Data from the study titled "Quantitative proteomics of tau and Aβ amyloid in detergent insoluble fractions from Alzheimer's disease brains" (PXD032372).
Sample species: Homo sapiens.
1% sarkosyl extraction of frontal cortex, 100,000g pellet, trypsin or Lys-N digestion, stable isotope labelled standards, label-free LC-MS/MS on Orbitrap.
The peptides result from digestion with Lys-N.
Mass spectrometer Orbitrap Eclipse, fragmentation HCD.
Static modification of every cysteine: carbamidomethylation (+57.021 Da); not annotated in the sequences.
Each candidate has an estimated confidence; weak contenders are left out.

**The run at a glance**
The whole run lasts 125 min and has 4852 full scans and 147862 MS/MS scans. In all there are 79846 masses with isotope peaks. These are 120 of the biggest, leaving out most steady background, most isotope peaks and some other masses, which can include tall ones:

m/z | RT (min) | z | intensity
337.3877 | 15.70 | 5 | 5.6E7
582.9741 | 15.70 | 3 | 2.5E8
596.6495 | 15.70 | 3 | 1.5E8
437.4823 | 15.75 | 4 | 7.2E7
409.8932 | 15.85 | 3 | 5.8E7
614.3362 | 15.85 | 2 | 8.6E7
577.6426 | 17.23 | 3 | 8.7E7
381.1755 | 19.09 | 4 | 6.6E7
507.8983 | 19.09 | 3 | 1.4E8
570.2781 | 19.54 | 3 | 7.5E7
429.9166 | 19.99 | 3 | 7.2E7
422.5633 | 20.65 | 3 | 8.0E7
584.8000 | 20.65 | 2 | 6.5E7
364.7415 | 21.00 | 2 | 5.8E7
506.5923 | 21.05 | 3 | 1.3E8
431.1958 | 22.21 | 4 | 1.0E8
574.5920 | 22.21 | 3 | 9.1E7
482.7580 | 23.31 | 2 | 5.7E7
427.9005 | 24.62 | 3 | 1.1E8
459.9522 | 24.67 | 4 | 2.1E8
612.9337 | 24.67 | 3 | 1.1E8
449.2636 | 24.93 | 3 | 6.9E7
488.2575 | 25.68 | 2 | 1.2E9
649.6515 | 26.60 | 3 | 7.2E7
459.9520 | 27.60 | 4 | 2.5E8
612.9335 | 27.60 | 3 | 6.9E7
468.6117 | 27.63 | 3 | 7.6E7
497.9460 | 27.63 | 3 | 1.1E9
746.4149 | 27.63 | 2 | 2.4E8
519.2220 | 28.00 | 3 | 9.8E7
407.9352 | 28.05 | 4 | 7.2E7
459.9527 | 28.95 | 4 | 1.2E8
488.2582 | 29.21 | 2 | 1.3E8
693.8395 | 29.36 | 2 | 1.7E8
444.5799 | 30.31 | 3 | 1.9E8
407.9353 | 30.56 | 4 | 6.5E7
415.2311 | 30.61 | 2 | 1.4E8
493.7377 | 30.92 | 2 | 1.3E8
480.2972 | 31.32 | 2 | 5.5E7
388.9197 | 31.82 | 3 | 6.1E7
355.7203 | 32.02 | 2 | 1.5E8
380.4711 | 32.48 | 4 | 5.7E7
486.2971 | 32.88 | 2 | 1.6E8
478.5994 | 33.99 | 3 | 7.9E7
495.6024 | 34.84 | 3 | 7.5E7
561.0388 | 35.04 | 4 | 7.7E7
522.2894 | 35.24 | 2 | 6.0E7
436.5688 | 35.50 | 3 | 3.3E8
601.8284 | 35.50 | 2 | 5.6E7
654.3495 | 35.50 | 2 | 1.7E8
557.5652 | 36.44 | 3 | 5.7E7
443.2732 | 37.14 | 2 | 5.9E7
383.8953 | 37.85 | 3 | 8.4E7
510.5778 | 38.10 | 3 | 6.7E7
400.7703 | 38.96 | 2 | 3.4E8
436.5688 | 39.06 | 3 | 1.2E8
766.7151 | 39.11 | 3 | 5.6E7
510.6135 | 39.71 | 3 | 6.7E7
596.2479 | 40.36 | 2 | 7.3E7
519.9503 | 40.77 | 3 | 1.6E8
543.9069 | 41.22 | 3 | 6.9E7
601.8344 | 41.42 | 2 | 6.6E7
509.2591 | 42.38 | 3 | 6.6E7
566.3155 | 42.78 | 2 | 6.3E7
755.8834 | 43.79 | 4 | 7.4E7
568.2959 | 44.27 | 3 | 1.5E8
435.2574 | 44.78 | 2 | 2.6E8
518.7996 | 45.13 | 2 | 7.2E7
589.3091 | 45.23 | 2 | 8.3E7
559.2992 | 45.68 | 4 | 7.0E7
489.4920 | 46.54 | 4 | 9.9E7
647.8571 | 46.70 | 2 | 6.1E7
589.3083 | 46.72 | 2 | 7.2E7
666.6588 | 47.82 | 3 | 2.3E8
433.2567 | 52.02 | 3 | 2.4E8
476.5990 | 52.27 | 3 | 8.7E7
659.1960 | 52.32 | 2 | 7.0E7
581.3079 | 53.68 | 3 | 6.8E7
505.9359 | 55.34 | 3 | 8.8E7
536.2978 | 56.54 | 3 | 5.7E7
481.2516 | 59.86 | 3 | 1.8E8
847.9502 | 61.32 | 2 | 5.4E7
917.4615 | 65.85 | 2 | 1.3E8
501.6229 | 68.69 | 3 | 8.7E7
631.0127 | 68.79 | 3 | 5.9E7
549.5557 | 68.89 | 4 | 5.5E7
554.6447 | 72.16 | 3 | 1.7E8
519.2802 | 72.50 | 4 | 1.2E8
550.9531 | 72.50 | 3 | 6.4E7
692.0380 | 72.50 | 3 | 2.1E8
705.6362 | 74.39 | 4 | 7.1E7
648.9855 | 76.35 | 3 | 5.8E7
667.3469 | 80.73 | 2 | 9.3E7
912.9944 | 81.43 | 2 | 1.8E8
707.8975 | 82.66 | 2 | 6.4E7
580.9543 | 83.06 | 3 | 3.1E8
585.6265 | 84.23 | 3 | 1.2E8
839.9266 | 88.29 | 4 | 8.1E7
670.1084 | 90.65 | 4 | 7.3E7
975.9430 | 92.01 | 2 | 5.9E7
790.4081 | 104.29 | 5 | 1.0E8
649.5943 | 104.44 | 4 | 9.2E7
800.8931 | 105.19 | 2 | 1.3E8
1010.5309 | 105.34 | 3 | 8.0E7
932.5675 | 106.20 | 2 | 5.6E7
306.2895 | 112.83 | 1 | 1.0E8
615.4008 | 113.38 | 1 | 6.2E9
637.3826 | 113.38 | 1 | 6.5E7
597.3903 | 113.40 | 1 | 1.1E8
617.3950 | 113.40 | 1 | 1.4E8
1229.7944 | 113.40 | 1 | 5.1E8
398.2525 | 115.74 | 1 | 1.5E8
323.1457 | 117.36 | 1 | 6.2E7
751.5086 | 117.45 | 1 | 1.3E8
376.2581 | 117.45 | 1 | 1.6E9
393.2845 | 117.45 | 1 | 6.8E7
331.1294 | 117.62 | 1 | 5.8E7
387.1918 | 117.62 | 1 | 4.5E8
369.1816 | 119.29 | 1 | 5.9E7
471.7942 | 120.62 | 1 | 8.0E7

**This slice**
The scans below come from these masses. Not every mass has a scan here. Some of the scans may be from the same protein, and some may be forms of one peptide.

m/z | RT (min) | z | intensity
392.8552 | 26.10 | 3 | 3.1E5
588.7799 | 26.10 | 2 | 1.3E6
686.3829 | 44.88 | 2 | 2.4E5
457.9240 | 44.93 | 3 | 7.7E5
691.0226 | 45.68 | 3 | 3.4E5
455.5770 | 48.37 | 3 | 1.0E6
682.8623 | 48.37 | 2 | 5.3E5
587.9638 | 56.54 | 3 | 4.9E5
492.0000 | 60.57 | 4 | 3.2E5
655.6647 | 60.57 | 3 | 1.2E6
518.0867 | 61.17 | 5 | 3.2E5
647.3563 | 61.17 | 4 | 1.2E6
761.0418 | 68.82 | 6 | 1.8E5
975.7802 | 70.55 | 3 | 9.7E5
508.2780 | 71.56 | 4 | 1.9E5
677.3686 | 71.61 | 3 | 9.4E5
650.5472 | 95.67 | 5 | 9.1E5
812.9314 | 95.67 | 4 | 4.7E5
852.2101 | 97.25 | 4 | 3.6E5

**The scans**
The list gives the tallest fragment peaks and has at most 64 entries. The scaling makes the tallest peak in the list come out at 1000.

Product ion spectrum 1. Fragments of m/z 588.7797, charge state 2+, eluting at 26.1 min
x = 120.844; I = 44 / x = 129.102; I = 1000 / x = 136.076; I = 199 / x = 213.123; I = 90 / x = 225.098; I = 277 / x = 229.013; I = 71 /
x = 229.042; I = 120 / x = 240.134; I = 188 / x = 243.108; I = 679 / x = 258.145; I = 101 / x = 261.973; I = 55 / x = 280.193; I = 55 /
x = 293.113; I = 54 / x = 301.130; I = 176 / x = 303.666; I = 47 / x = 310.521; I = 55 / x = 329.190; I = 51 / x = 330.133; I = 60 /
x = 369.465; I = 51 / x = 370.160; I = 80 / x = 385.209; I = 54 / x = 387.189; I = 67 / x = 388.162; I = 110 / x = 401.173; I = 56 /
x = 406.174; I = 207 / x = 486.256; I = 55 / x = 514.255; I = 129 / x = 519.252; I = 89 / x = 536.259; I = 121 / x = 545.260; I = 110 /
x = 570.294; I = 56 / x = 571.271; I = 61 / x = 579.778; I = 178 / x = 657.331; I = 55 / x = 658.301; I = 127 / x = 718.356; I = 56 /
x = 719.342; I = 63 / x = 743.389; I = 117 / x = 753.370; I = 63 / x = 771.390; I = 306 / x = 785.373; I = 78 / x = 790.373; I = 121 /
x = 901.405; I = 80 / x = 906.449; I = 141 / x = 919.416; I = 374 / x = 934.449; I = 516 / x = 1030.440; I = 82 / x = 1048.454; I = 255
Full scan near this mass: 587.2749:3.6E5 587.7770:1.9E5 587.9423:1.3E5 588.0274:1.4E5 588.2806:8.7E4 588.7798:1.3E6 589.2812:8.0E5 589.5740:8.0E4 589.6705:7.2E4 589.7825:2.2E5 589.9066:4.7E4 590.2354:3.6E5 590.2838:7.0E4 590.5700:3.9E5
First choice: KEEAEALYHS
Certainty: 0.99
From: Keratin, type II cytoskeletal 2 epidermal (KRT2, P35908) (or a close relative), a common contaminant
Peaks accounted for:
243.11 y2+
406.17 y3+
519.25 y4+
719.34 y6+
790.37 y7+
919.42 y8+
1048.45 y9+
258.15 b2+
387.19 b3+
658.30 b6+
771.39 b7+
934.45 b8+
536.26 b9++
225.10 y2-H2O+
388.16 y3-H2O+
901.41 y8-H2O+
1030.44 y9-H2O+
240.13 b2-H2O+
370.16 b3-NH3+
753.37 b7-H2O+
743.39 a7+
579.78 prec-H2O++
301.13 internal YH
385.21 internal AEAL
136.08 imm Y

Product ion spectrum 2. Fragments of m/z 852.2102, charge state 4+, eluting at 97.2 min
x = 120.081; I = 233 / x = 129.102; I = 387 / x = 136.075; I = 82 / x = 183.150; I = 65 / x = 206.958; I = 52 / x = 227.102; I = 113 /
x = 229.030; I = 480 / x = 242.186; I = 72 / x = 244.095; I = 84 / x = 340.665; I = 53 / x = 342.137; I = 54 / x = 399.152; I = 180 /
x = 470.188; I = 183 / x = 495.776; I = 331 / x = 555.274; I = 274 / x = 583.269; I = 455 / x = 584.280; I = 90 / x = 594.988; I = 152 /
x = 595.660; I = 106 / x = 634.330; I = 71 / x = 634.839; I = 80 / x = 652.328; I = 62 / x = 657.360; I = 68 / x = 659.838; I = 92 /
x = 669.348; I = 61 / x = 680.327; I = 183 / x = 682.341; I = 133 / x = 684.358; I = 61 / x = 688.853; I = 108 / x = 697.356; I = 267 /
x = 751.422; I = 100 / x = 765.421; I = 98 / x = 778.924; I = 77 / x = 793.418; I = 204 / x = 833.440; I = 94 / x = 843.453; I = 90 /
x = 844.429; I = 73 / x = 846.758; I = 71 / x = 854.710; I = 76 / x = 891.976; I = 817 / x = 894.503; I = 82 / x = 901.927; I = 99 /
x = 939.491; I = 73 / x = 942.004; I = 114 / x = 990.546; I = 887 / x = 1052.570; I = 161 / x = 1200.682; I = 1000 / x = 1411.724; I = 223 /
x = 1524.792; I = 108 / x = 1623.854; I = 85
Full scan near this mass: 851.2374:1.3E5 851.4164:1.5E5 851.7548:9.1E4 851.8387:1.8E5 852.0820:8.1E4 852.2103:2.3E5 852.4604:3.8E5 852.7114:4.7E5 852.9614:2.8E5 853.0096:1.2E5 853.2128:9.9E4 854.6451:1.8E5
First choice: KLTFFNSTLNTSGLVPEGDALPIPGAHRPGVVT
Certainty: 0.90
From: Cytosolic 10-formyltetrahydrofolate dehydrogenase (ALDH1L1, O75891)
Peaks accounted for:
990.55 y10+
495.78 y10++
1200.68 y12+
778.92 y16++
843.45 y17++
891.98 y18++
594.99 y18+++
242.19 b2+
751.42 b6+
939.49 b8+
1052.57 b9+
634.33 b11++
1411.72 b13+
1524.79 b14+
1623.85 b15+
669.35 b12-NH3++
697.36 b13-H2O++
227.10 internal PE
399.15 internal PEGD
470.19 internal PEGDA
583.27 internal PEGDAL
120.08 imm F

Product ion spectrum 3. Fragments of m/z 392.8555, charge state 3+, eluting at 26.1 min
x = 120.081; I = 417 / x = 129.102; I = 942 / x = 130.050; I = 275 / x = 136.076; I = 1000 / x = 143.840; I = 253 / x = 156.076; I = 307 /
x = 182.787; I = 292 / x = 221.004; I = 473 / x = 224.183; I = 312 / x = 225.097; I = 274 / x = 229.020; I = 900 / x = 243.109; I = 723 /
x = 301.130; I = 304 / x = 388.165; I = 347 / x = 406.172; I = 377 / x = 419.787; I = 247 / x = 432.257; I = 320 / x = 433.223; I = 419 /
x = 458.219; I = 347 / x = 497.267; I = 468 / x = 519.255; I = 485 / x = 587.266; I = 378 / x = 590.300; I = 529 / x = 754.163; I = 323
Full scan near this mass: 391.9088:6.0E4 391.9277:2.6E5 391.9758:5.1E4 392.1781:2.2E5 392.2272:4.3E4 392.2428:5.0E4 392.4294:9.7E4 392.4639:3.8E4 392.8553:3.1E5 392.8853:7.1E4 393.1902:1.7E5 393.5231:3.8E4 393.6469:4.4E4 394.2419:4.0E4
The same neutral mass as scan 1, at another charge and at about the same time. Recurring here: scan 1's y2+, y3+ and y4+.
First choice: KEEAEALYHS
Certainty: 0.99
From: Keratin, type II cytoskeletal 2 epidermal (KRT2, P35908) (or a close relative), a common contaminant
Peaks accounted for:
243.11 y2+
406.17 y3+
519.26 y4+
458.22 b4+
587.27 b5+
225.10 y2-H2O+
388.17 y3-H2O+
301.13 internal YH
136.08 imm Y

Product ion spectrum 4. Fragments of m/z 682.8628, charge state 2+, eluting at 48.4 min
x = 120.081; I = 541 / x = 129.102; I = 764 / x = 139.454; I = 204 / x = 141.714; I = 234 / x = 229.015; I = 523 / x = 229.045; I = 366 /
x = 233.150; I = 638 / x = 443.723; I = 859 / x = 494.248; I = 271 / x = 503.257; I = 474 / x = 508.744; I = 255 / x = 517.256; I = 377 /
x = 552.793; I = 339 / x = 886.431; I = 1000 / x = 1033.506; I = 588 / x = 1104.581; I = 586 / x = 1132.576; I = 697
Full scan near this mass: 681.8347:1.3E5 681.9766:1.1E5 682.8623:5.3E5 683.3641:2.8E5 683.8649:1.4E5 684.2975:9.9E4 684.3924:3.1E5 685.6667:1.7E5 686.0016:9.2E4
First choice: KRTAAENDFVTL
Certainty: 0.90
From: Keratin, type II cytoskeletal 2 epidermal (KRT2, P35908) (or a close relative), a common contaminant
Peaks accounted for:
233.15 y2+
886.43 b8+
443.72 b8++
1033.51 b9+
517.26 b9++
1132.58 b10+
508.74 b9-NH3++
1104.58 a10+
120.08 imm F

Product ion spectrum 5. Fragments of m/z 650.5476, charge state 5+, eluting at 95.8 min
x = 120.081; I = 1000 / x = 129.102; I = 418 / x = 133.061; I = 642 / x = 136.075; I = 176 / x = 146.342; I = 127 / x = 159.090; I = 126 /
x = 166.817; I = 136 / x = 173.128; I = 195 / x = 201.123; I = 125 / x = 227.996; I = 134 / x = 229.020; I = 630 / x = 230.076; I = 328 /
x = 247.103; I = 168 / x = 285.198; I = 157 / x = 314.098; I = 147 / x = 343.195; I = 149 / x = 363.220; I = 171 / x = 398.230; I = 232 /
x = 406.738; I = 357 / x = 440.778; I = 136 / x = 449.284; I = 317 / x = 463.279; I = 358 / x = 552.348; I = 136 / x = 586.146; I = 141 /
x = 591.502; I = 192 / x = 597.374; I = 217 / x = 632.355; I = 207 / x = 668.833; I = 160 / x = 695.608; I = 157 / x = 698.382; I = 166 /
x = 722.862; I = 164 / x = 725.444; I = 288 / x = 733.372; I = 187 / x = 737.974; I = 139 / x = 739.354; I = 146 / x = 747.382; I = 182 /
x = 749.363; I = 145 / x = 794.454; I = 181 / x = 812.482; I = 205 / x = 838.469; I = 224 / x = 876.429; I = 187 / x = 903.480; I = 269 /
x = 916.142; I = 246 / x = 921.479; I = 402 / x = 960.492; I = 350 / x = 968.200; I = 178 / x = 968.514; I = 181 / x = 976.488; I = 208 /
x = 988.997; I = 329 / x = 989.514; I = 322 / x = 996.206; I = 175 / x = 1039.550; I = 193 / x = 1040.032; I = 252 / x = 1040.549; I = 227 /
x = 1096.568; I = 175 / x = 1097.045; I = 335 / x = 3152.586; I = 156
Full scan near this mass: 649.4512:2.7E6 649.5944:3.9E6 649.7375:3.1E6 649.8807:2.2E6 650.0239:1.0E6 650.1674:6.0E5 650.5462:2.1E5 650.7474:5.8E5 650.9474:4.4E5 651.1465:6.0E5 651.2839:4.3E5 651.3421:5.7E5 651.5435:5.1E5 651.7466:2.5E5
First choice: KRVGGVQSLGGTGALRIGADFLARWYNGTNN
Certainty: 0.90
From: Aspartate aminotransferase, cytoplasmic (GOT1, P17174)
Peaks accounted for:
133.06 y1+
247.10 y2+
285.20 b2+
597.37 b6+
725.44 b7+
363.22 b7++
812.48 b8+
406.74 b8++
463.28 b9++
794.45 b24+++
1039.55 b30+++
230.08 y2-NH3+
1096.57 y20-H2O++
1097.05 y20-NH3++
398.23 b8-NH3++
343.20 internal TGAL
120.08 imm F
136.08 imm Y
159.09 imm W

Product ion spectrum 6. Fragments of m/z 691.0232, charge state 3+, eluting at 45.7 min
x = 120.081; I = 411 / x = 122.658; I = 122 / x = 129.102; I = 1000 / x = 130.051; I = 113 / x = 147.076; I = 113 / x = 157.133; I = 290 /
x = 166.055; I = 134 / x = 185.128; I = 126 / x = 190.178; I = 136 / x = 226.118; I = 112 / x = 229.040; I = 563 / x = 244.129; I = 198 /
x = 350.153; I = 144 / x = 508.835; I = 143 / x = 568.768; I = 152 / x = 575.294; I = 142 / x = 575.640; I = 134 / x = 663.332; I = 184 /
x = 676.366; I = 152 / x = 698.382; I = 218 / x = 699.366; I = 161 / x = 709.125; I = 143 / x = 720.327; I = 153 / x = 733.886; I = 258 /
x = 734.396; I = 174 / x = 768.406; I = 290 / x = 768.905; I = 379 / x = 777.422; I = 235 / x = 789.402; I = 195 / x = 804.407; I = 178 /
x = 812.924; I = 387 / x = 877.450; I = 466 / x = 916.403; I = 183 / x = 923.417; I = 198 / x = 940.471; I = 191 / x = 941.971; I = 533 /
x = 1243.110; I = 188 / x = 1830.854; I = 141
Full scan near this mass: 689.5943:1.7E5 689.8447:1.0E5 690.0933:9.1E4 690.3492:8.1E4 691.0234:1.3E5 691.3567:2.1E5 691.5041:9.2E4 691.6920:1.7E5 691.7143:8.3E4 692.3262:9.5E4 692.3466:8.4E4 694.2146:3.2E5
First choice: KNQAAIQGRPPYAASAEEVA
Certainty: 0.90
From: Constitutive coactivator of PPAR-gamma-like protein 1 (FAM120A, Q9NZB2)
Peaks accounted for:
698.38 b13++
733.89 b14++
777.42 b15++
812.92 b16++
877.45 b17++
941.97 b18++
226.12 b2-NH3+
768.41 b15-H2O++
768.91 b15-NH3++
804.41 b16-NH3++

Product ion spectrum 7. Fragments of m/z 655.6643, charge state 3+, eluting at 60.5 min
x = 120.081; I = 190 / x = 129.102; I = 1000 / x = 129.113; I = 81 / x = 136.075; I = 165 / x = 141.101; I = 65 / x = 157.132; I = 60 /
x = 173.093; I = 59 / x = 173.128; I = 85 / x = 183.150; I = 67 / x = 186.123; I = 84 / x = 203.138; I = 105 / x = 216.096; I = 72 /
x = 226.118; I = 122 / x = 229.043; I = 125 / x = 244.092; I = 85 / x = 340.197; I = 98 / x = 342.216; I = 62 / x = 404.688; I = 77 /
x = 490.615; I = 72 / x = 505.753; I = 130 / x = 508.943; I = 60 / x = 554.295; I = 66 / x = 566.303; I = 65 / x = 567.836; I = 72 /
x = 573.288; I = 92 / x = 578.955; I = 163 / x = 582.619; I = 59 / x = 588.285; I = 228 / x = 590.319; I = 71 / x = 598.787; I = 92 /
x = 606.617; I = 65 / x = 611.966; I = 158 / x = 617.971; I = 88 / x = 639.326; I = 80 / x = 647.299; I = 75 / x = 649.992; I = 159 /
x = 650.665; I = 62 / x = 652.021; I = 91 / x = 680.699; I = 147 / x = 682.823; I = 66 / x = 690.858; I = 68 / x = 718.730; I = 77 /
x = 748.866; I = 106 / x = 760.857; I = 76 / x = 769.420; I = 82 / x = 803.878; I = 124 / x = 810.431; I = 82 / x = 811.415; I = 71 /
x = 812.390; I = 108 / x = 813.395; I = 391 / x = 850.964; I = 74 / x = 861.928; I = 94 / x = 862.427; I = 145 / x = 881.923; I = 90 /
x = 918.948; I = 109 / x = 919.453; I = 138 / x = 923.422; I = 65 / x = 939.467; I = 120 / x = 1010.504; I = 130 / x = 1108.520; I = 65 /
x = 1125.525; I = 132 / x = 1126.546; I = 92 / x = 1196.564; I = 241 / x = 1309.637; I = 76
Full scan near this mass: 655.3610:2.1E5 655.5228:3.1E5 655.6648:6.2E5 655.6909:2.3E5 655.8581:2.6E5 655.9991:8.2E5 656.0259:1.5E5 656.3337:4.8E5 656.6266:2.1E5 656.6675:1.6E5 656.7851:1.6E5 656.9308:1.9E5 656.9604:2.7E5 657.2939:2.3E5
First choice: KNVQDAIADAEQRGEHAL
Certainty: 0.99
From: Keratin, type II cytoskeletal 2 epidermal (KRT2, P35908) (or a close relative), a common contaminant
Peaks accounted for:
203.14 y2+
340.20 y3+
810.43 y7+
939.47 y8+
1010.50 y9+
505.75 y9++
1125.53 y10+
1196.56 y11+
598.79 y11++
1309.64 y12+
690.86 y13++
812.39 y15++
861.93 y16++
918.95 y17++
342.22 b3+
769.42 b7+
748.87 b14++
813.40 b15++
881.92 b16++
1108.52 y10-NH3+
803.88 y15-NH3++
226.12 b2-NH3+
649.99 prec-NH3+++
129.11 imm R
862.43 y16++ isotope
919.45 y17++ isotope

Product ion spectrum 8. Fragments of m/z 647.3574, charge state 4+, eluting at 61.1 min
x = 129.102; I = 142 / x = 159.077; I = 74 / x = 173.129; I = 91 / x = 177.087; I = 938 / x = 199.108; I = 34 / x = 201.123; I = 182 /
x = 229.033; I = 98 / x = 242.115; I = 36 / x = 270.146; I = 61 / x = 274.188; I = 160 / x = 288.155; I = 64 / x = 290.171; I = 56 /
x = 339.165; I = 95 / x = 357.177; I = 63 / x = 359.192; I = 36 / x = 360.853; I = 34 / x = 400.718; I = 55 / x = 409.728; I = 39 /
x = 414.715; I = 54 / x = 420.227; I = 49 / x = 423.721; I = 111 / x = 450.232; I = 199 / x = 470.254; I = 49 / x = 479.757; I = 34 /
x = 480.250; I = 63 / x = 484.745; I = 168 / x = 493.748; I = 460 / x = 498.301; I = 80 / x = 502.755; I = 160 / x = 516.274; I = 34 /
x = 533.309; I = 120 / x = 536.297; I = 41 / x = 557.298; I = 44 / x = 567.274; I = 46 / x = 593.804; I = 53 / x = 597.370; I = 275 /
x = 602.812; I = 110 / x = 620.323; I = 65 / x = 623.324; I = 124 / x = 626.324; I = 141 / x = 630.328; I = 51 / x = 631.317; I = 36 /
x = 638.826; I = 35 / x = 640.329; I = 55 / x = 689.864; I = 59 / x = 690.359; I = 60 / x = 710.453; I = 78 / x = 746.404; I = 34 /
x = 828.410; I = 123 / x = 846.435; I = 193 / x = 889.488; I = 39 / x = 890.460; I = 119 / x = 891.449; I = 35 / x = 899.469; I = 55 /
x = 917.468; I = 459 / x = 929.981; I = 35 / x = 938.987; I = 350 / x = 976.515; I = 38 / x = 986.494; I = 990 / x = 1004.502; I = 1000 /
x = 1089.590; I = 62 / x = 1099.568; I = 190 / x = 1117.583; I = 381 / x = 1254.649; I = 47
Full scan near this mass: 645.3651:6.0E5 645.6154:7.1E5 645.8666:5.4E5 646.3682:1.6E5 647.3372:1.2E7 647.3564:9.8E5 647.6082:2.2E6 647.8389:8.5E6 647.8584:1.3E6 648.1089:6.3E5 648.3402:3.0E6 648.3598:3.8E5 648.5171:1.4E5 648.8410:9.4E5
First choice: KGVVNVLPGSGSLVGQRLSDHPDVR
Certainty: 0.90
From: Cytosolic 10-formyltetrahydrofolate dehydrogenase (ALDH1L1, O75891)
Peaks accounted for:
274.19 y2+
623.32 y5+
640.33 y11++
689.86 y12++
746.40 y13++
890.46 y17++
938.99 y18++
626.32 y18+++
498.30 b5+
597.37 b6+
710.45 b7+
602.81 y10-H2O++
631.32 y11-H2O++
929.98 y18-H2O++
Likely also present: KYQLDPTASISA/2 at m/z 647.34, with y2+ 177.09, y3+ 290.17, b3+ 420.23, b4+ 533.31, b7+ 846.44, b8+ 917.47, b9+ 1004.50, b10+ 1117.58

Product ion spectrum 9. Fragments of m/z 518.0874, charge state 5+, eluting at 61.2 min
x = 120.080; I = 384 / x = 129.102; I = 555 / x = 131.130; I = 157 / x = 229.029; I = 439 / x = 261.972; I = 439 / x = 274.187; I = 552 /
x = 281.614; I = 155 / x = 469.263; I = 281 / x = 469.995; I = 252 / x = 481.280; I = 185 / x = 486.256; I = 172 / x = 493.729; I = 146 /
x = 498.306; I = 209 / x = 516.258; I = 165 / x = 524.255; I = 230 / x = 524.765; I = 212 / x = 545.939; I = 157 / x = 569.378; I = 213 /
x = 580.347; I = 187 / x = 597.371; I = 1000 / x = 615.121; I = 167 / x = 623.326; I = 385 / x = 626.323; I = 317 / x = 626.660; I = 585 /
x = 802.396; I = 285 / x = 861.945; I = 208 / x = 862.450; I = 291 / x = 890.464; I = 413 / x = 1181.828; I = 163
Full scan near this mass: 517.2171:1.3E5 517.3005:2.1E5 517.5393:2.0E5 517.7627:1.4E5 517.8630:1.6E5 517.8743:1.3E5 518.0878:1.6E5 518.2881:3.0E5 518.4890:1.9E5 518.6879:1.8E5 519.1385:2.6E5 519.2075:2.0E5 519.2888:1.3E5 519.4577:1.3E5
Same neutral mass as scan 8, in a different charge state and at about the same time. Shared peaks include that scan's b5+, b6+, y2+, y5+, y17++ and y18+++.
First choice: KGVVNVLPGSGSLVGQRLSDHPDVR
Certainty: 0.90
From: Cytosolic 10-formyltetrahydrofolate dehydrogenase (ALDH1L1, O75891)
Peaks accounted for:
274.19 y2+
623.33 y5+
861.95 y16++
890.46 y17++
626.32 y18+++
498.31 b5+
597.37 b6+
481.28 b5-NH3+
580.35 b6-NH3+
569.38 a6+
626.66 y18+++ isotope
862.45 y16++ isotope

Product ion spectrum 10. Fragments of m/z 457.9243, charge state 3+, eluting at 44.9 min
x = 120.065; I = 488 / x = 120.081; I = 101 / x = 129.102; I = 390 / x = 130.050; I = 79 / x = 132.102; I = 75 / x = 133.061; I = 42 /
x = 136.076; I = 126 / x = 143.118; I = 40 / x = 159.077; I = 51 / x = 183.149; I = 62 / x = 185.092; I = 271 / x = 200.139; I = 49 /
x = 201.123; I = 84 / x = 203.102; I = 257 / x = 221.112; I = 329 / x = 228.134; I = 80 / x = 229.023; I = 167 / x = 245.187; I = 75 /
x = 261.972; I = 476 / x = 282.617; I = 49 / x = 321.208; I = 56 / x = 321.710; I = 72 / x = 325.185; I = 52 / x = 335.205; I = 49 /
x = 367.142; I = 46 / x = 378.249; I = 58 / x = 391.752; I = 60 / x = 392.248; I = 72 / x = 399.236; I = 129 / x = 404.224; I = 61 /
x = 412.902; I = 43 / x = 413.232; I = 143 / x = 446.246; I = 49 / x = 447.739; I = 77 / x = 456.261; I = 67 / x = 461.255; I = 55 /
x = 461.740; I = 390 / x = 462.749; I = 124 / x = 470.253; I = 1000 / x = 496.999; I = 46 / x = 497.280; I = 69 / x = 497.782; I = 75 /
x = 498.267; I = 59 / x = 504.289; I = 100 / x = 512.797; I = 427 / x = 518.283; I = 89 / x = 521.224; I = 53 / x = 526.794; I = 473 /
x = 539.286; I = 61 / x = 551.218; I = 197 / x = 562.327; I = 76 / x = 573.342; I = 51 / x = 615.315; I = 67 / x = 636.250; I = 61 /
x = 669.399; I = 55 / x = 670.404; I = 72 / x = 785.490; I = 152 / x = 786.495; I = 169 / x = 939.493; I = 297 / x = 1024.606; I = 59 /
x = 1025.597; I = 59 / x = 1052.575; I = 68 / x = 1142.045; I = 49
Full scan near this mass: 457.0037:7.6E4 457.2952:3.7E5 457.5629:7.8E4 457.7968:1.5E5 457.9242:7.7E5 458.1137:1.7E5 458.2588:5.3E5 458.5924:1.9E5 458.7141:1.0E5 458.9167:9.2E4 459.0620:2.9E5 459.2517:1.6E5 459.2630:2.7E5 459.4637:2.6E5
First choice: KDRQSPINIVTT
Certainty: 0.99
From: Carbonic anhydrase 4 (CA4, P22748)
Peaks accounted for:
120.07 y1+
221.11 y2+
615.32 b5+
413.23 b7++
939.49 b8+
470.25 b8++
1052.58 b9+
526.79 b9++
203.10 y2-H2O+
404.22 b7-H2O++
461.26 b8-H2O++
461.74 b8-NH3++
518.28 b9-NH3++
185.09 internal SP
200.14 internal IN-CO
201.12 internal VT
228.13 internal IN
325.19 internal PIN

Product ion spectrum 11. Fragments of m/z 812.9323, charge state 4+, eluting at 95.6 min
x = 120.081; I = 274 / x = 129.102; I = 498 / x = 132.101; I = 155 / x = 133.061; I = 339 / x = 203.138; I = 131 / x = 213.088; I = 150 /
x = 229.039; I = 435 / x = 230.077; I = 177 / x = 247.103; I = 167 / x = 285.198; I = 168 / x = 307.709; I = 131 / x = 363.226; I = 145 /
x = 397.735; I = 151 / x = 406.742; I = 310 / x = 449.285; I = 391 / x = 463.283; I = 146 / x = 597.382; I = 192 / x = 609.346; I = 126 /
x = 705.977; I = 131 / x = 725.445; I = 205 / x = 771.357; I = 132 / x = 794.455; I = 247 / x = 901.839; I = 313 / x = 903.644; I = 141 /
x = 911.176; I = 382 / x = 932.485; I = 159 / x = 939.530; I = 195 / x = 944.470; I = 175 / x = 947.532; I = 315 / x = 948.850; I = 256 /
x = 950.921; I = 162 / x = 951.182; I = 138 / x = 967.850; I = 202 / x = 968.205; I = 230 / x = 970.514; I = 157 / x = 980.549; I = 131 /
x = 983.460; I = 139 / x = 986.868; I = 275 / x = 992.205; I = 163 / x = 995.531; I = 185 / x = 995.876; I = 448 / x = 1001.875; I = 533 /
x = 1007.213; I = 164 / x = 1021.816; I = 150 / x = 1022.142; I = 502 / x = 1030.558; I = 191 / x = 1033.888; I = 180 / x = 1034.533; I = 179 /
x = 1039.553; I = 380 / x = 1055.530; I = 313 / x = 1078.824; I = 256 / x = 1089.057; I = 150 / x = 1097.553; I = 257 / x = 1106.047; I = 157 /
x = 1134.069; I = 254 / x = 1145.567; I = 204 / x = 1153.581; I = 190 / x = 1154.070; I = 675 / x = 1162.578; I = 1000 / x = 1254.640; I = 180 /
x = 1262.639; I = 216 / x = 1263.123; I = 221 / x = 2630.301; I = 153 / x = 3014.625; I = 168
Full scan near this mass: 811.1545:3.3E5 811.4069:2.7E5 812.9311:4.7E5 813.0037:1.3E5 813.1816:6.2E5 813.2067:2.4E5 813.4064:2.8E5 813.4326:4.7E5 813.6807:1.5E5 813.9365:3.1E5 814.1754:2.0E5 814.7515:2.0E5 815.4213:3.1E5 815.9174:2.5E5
The same neutral mass as scan 5, in a different charge state and at about the same time. Recurring here: that scan's b7+, b7++, b8++, b9++, b24+++, b30+++, y1+ and y2+.
First choice: KRVGGVQSLGGTGALRIGADFLARWYNGTNN
Certainty: 0.90
From: Aspartate aminotransferase, cytoplasmic (GOT1, P17174)
Peaks accounted for:
133.06 y1+
247.10 y2+
771.36 y13++
1134.07 y21++
1162.58 y22++
1262.64 y24++
597.38 b6+
725.45 b7+
363.23 b7++
406.74 b8++
463.28 b9++
947.53 b20++
794.46 b24+++
948.85 b27+++
967.85 b28+++
1039.55 b30+++
230.08 y2-NH3+
1153.58 y22-H2O++
1154.07 y22-NH3++
397.74 b8-H2O++
120.08 imm F

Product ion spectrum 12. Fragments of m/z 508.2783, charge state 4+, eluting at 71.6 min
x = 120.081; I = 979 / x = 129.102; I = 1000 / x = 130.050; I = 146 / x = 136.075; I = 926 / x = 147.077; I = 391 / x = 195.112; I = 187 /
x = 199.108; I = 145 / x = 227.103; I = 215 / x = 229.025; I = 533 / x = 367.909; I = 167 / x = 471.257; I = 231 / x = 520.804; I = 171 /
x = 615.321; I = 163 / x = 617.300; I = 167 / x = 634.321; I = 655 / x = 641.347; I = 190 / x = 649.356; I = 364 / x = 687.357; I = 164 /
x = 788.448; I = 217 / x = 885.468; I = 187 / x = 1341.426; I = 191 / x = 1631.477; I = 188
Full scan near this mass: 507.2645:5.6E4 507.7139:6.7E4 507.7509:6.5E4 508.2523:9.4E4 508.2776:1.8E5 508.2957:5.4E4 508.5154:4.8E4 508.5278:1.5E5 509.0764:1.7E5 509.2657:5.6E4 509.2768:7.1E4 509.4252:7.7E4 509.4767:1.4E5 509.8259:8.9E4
First choice: KNLDYVATSIHEAVTKIQ
Certainty: 0.90
From: Aspartate aminotransferase, cytoplasmic (GOT1, P17174)
Peaks accounted for:
147.08 y1+
788.45 y7+
649.36 y12++
471.26 b4+
634.32 b5+
130.05 y1-NH3+
617.30 b5-NH3+
136.08 imm Y

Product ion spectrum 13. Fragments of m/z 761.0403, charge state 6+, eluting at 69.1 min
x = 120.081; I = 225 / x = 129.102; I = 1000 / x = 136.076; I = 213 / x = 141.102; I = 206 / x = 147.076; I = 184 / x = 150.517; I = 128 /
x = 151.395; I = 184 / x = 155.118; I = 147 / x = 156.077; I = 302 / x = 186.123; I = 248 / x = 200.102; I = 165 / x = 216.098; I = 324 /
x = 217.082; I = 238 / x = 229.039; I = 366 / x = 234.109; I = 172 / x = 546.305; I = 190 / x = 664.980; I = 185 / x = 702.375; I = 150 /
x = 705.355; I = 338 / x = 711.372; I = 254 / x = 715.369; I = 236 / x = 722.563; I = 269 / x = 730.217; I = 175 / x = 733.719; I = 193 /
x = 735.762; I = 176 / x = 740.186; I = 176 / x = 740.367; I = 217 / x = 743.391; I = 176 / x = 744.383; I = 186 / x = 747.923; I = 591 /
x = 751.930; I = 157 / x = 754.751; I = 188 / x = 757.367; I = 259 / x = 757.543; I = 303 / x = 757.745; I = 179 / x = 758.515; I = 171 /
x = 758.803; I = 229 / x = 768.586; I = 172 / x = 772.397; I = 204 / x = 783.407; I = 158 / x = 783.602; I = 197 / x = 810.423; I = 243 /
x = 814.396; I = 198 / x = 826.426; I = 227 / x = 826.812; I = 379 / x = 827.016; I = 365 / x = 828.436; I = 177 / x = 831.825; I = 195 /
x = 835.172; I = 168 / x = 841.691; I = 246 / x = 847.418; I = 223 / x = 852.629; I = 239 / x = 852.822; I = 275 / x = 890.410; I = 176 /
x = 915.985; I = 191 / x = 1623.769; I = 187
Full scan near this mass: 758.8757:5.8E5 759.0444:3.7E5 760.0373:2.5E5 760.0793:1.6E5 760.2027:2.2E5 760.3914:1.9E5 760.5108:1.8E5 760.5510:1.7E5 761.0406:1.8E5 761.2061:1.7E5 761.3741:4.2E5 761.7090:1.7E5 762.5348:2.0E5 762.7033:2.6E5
First choice: no confident match

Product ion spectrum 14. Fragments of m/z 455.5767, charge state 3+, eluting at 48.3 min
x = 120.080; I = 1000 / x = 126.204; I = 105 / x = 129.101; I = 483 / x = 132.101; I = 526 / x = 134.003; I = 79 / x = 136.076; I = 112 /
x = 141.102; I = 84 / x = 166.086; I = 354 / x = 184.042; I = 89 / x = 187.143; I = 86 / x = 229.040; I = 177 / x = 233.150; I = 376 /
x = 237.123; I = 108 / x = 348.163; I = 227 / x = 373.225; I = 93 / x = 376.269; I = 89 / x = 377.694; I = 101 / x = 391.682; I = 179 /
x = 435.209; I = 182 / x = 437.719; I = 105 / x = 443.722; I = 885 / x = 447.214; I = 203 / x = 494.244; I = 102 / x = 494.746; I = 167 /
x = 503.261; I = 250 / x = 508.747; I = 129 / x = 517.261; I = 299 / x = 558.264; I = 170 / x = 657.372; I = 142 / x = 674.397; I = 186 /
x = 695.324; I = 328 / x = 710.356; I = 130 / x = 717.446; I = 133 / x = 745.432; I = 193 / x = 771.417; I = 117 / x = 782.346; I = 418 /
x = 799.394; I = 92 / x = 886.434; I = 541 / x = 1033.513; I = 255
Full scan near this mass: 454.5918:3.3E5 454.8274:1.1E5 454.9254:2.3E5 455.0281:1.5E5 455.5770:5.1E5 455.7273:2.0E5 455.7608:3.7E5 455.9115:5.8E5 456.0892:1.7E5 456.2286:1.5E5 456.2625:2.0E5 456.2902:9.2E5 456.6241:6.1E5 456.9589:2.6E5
Same neutral mass as scan 4, at another charge and at about the same time. Shared peaks include that scan's b8+, b8++, b9+, b9++ and y2+.
First choice: KRTAAENDFVTL
Certainty: 0.99
From: Keratin, type II cytoskeletal 2 epidermal (KRT2, P35908) (or a close relative), a common contaminant
Peaks accounted for:
132.10 y1+
233.15 y2+
657.37 b6+
771.42 b7+
886.43 b8+
443.72 b8++
1033.51 b9+
517.26 b9++
377.69 b7-NH3++
435.21 b8-NH3++
508.75 b9-NH3++
120.08 imm F

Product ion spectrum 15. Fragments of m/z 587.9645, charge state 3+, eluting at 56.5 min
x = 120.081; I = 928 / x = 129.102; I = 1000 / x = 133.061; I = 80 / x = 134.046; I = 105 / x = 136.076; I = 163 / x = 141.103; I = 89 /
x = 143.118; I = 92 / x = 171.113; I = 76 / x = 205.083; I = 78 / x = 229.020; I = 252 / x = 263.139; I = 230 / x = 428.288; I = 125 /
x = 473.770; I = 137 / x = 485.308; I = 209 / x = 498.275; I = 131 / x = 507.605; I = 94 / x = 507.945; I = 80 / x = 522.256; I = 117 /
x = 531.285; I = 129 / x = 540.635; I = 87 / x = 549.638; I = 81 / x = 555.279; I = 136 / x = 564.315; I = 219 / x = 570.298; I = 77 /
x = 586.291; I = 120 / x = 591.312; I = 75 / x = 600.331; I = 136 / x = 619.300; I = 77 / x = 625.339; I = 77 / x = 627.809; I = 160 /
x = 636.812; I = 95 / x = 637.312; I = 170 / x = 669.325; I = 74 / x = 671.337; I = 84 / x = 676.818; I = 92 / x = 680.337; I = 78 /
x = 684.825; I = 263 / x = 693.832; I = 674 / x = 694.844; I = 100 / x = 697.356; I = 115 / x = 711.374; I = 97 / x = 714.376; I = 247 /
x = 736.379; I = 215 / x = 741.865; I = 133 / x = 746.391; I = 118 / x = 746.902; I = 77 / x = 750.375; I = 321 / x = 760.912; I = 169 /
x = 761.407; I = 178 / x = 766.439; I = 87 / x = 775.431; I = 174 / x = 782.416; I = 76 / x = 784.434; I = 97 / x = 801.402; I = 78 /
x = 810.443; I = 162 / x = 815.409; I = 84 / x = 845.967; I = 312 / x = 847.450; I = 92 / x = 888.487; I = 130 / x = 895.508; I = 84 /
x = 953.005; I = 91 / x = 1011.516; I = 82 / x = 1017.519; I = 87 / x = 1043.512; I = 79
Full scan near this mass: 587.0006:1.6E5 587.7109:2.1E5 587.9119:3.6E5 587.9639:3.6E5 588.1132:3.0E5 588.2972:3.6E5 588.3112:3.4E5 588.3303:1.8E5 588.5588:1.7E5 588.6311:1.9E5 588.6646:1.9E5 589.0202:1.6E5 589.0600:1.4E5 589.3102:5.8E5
First choice: KEREQLGSDQTNLFP
Certainty: 0.99
From: Late secretory pathway protein AVL9 homolog (AVL9, Q8NBF6)
Peaks accounted for:
263.14 y2+
591.31 y5+
671.34 b5+
784.43 b6+
1043.51 b9+
522.26 b9++
586.29 b10++
636.81 b11++
693.83 b12++
750.38 b13++
627.81 b11-H2O++
684.83 b12-H2O++
741.87 b13-NH3++
120.08 imm F
Likely also present: KGIIDSTVGEHRQVVAVTGDGTNDGPALK/5 at m/z 587.71, with y4+ 428.29, y5+ 485.31, y6+ 600.33, y7+ 714.38

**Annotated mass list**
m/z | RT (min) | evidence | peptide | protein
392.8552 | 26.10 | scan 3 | KEEAEALYHS | KRT2 (or a close relative), a contaminant
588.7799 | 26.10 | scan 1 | KEEAEALYHS | KRT2 (or a close relative), a contaminant
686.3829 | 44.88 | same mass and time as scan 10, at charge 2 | KDRQSPINIVTT | CA4
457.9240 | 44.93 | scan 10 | KDRQSPINIVTT | CA4
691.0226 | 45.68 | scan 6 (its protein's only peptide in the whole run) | KNQAAIQGRPPYAASAEEVA | FAM120A (rests on one peptide)
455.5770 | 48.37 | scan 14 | KRTAAENDFVTL | KRT2 (or a close relative), a contaminant
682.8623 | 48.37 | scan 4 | KRTAAENDFVTL | KRT2 (or a close relative), a contaminant
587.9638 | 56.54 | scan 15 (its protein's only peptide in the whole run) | KEREQLGSDQTNLFP | AVL9 (rests on one peptide)
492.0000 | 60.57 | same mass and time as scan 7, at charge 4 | KNVQDAIADAEQRGEHAL | KRT2 (or a close relative), a contaminant
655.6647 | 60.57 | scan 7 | KNVQDAIADAEQRGEHAL | KRT2 (or a close relative), a contaminant
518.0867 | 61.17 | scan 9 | KGVVNVLPGSGSLVGQRLSDHPDVR | ALDH1L1
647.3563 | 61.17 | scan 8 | KGVVNVLPGSGSLVGQRLSDHPDVR | ALDH1L1
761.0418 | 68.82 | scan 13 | unlabelled | -
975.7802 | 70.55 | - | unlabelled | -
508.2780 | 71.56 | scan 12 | KNLDYVATSIHEAVTKIQ | GOT1
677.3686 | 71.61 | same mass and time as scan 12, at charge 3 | KNLDYVATSIHEAVTKIQ | GOT1
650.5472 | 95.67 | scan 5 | KRVGGVQSLGGTGALRIGADFLARWYNGTNN | GOT1
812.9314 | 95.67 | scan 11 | KRVGGVQSLGGTGALRIGADFLARWYNGTNN | GOT1
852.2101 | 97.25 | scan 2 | KLTFFNSTLNTSGLVPEGDALPIPGAHRPGVVT | ALDH1L1

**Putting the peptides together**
- Scans 1, 3, 4, 7 and 14: 3 peptides of Keratin, type II cytoskeletal 2 epidermal (KRT2, P35908), a common contaminant. These scans cover residues 274-285, 364-373 and 418-435 of its 639 residues.
- Scans 2, 8 and 9: 2 peptides of Cytosolic 10-formyltetrahydrofolate dehydrogenase (ALDH1L1, O75891). These scans cover residues 241-273 and 620-644 of its 902 residues.
- Scans 5, 11 and 12: 2 peptides of Aspartate aminotransferase, cytoplasmic (GOT1, P17174). These scans cover residues 99-129 and 396-413 of its 413 residues.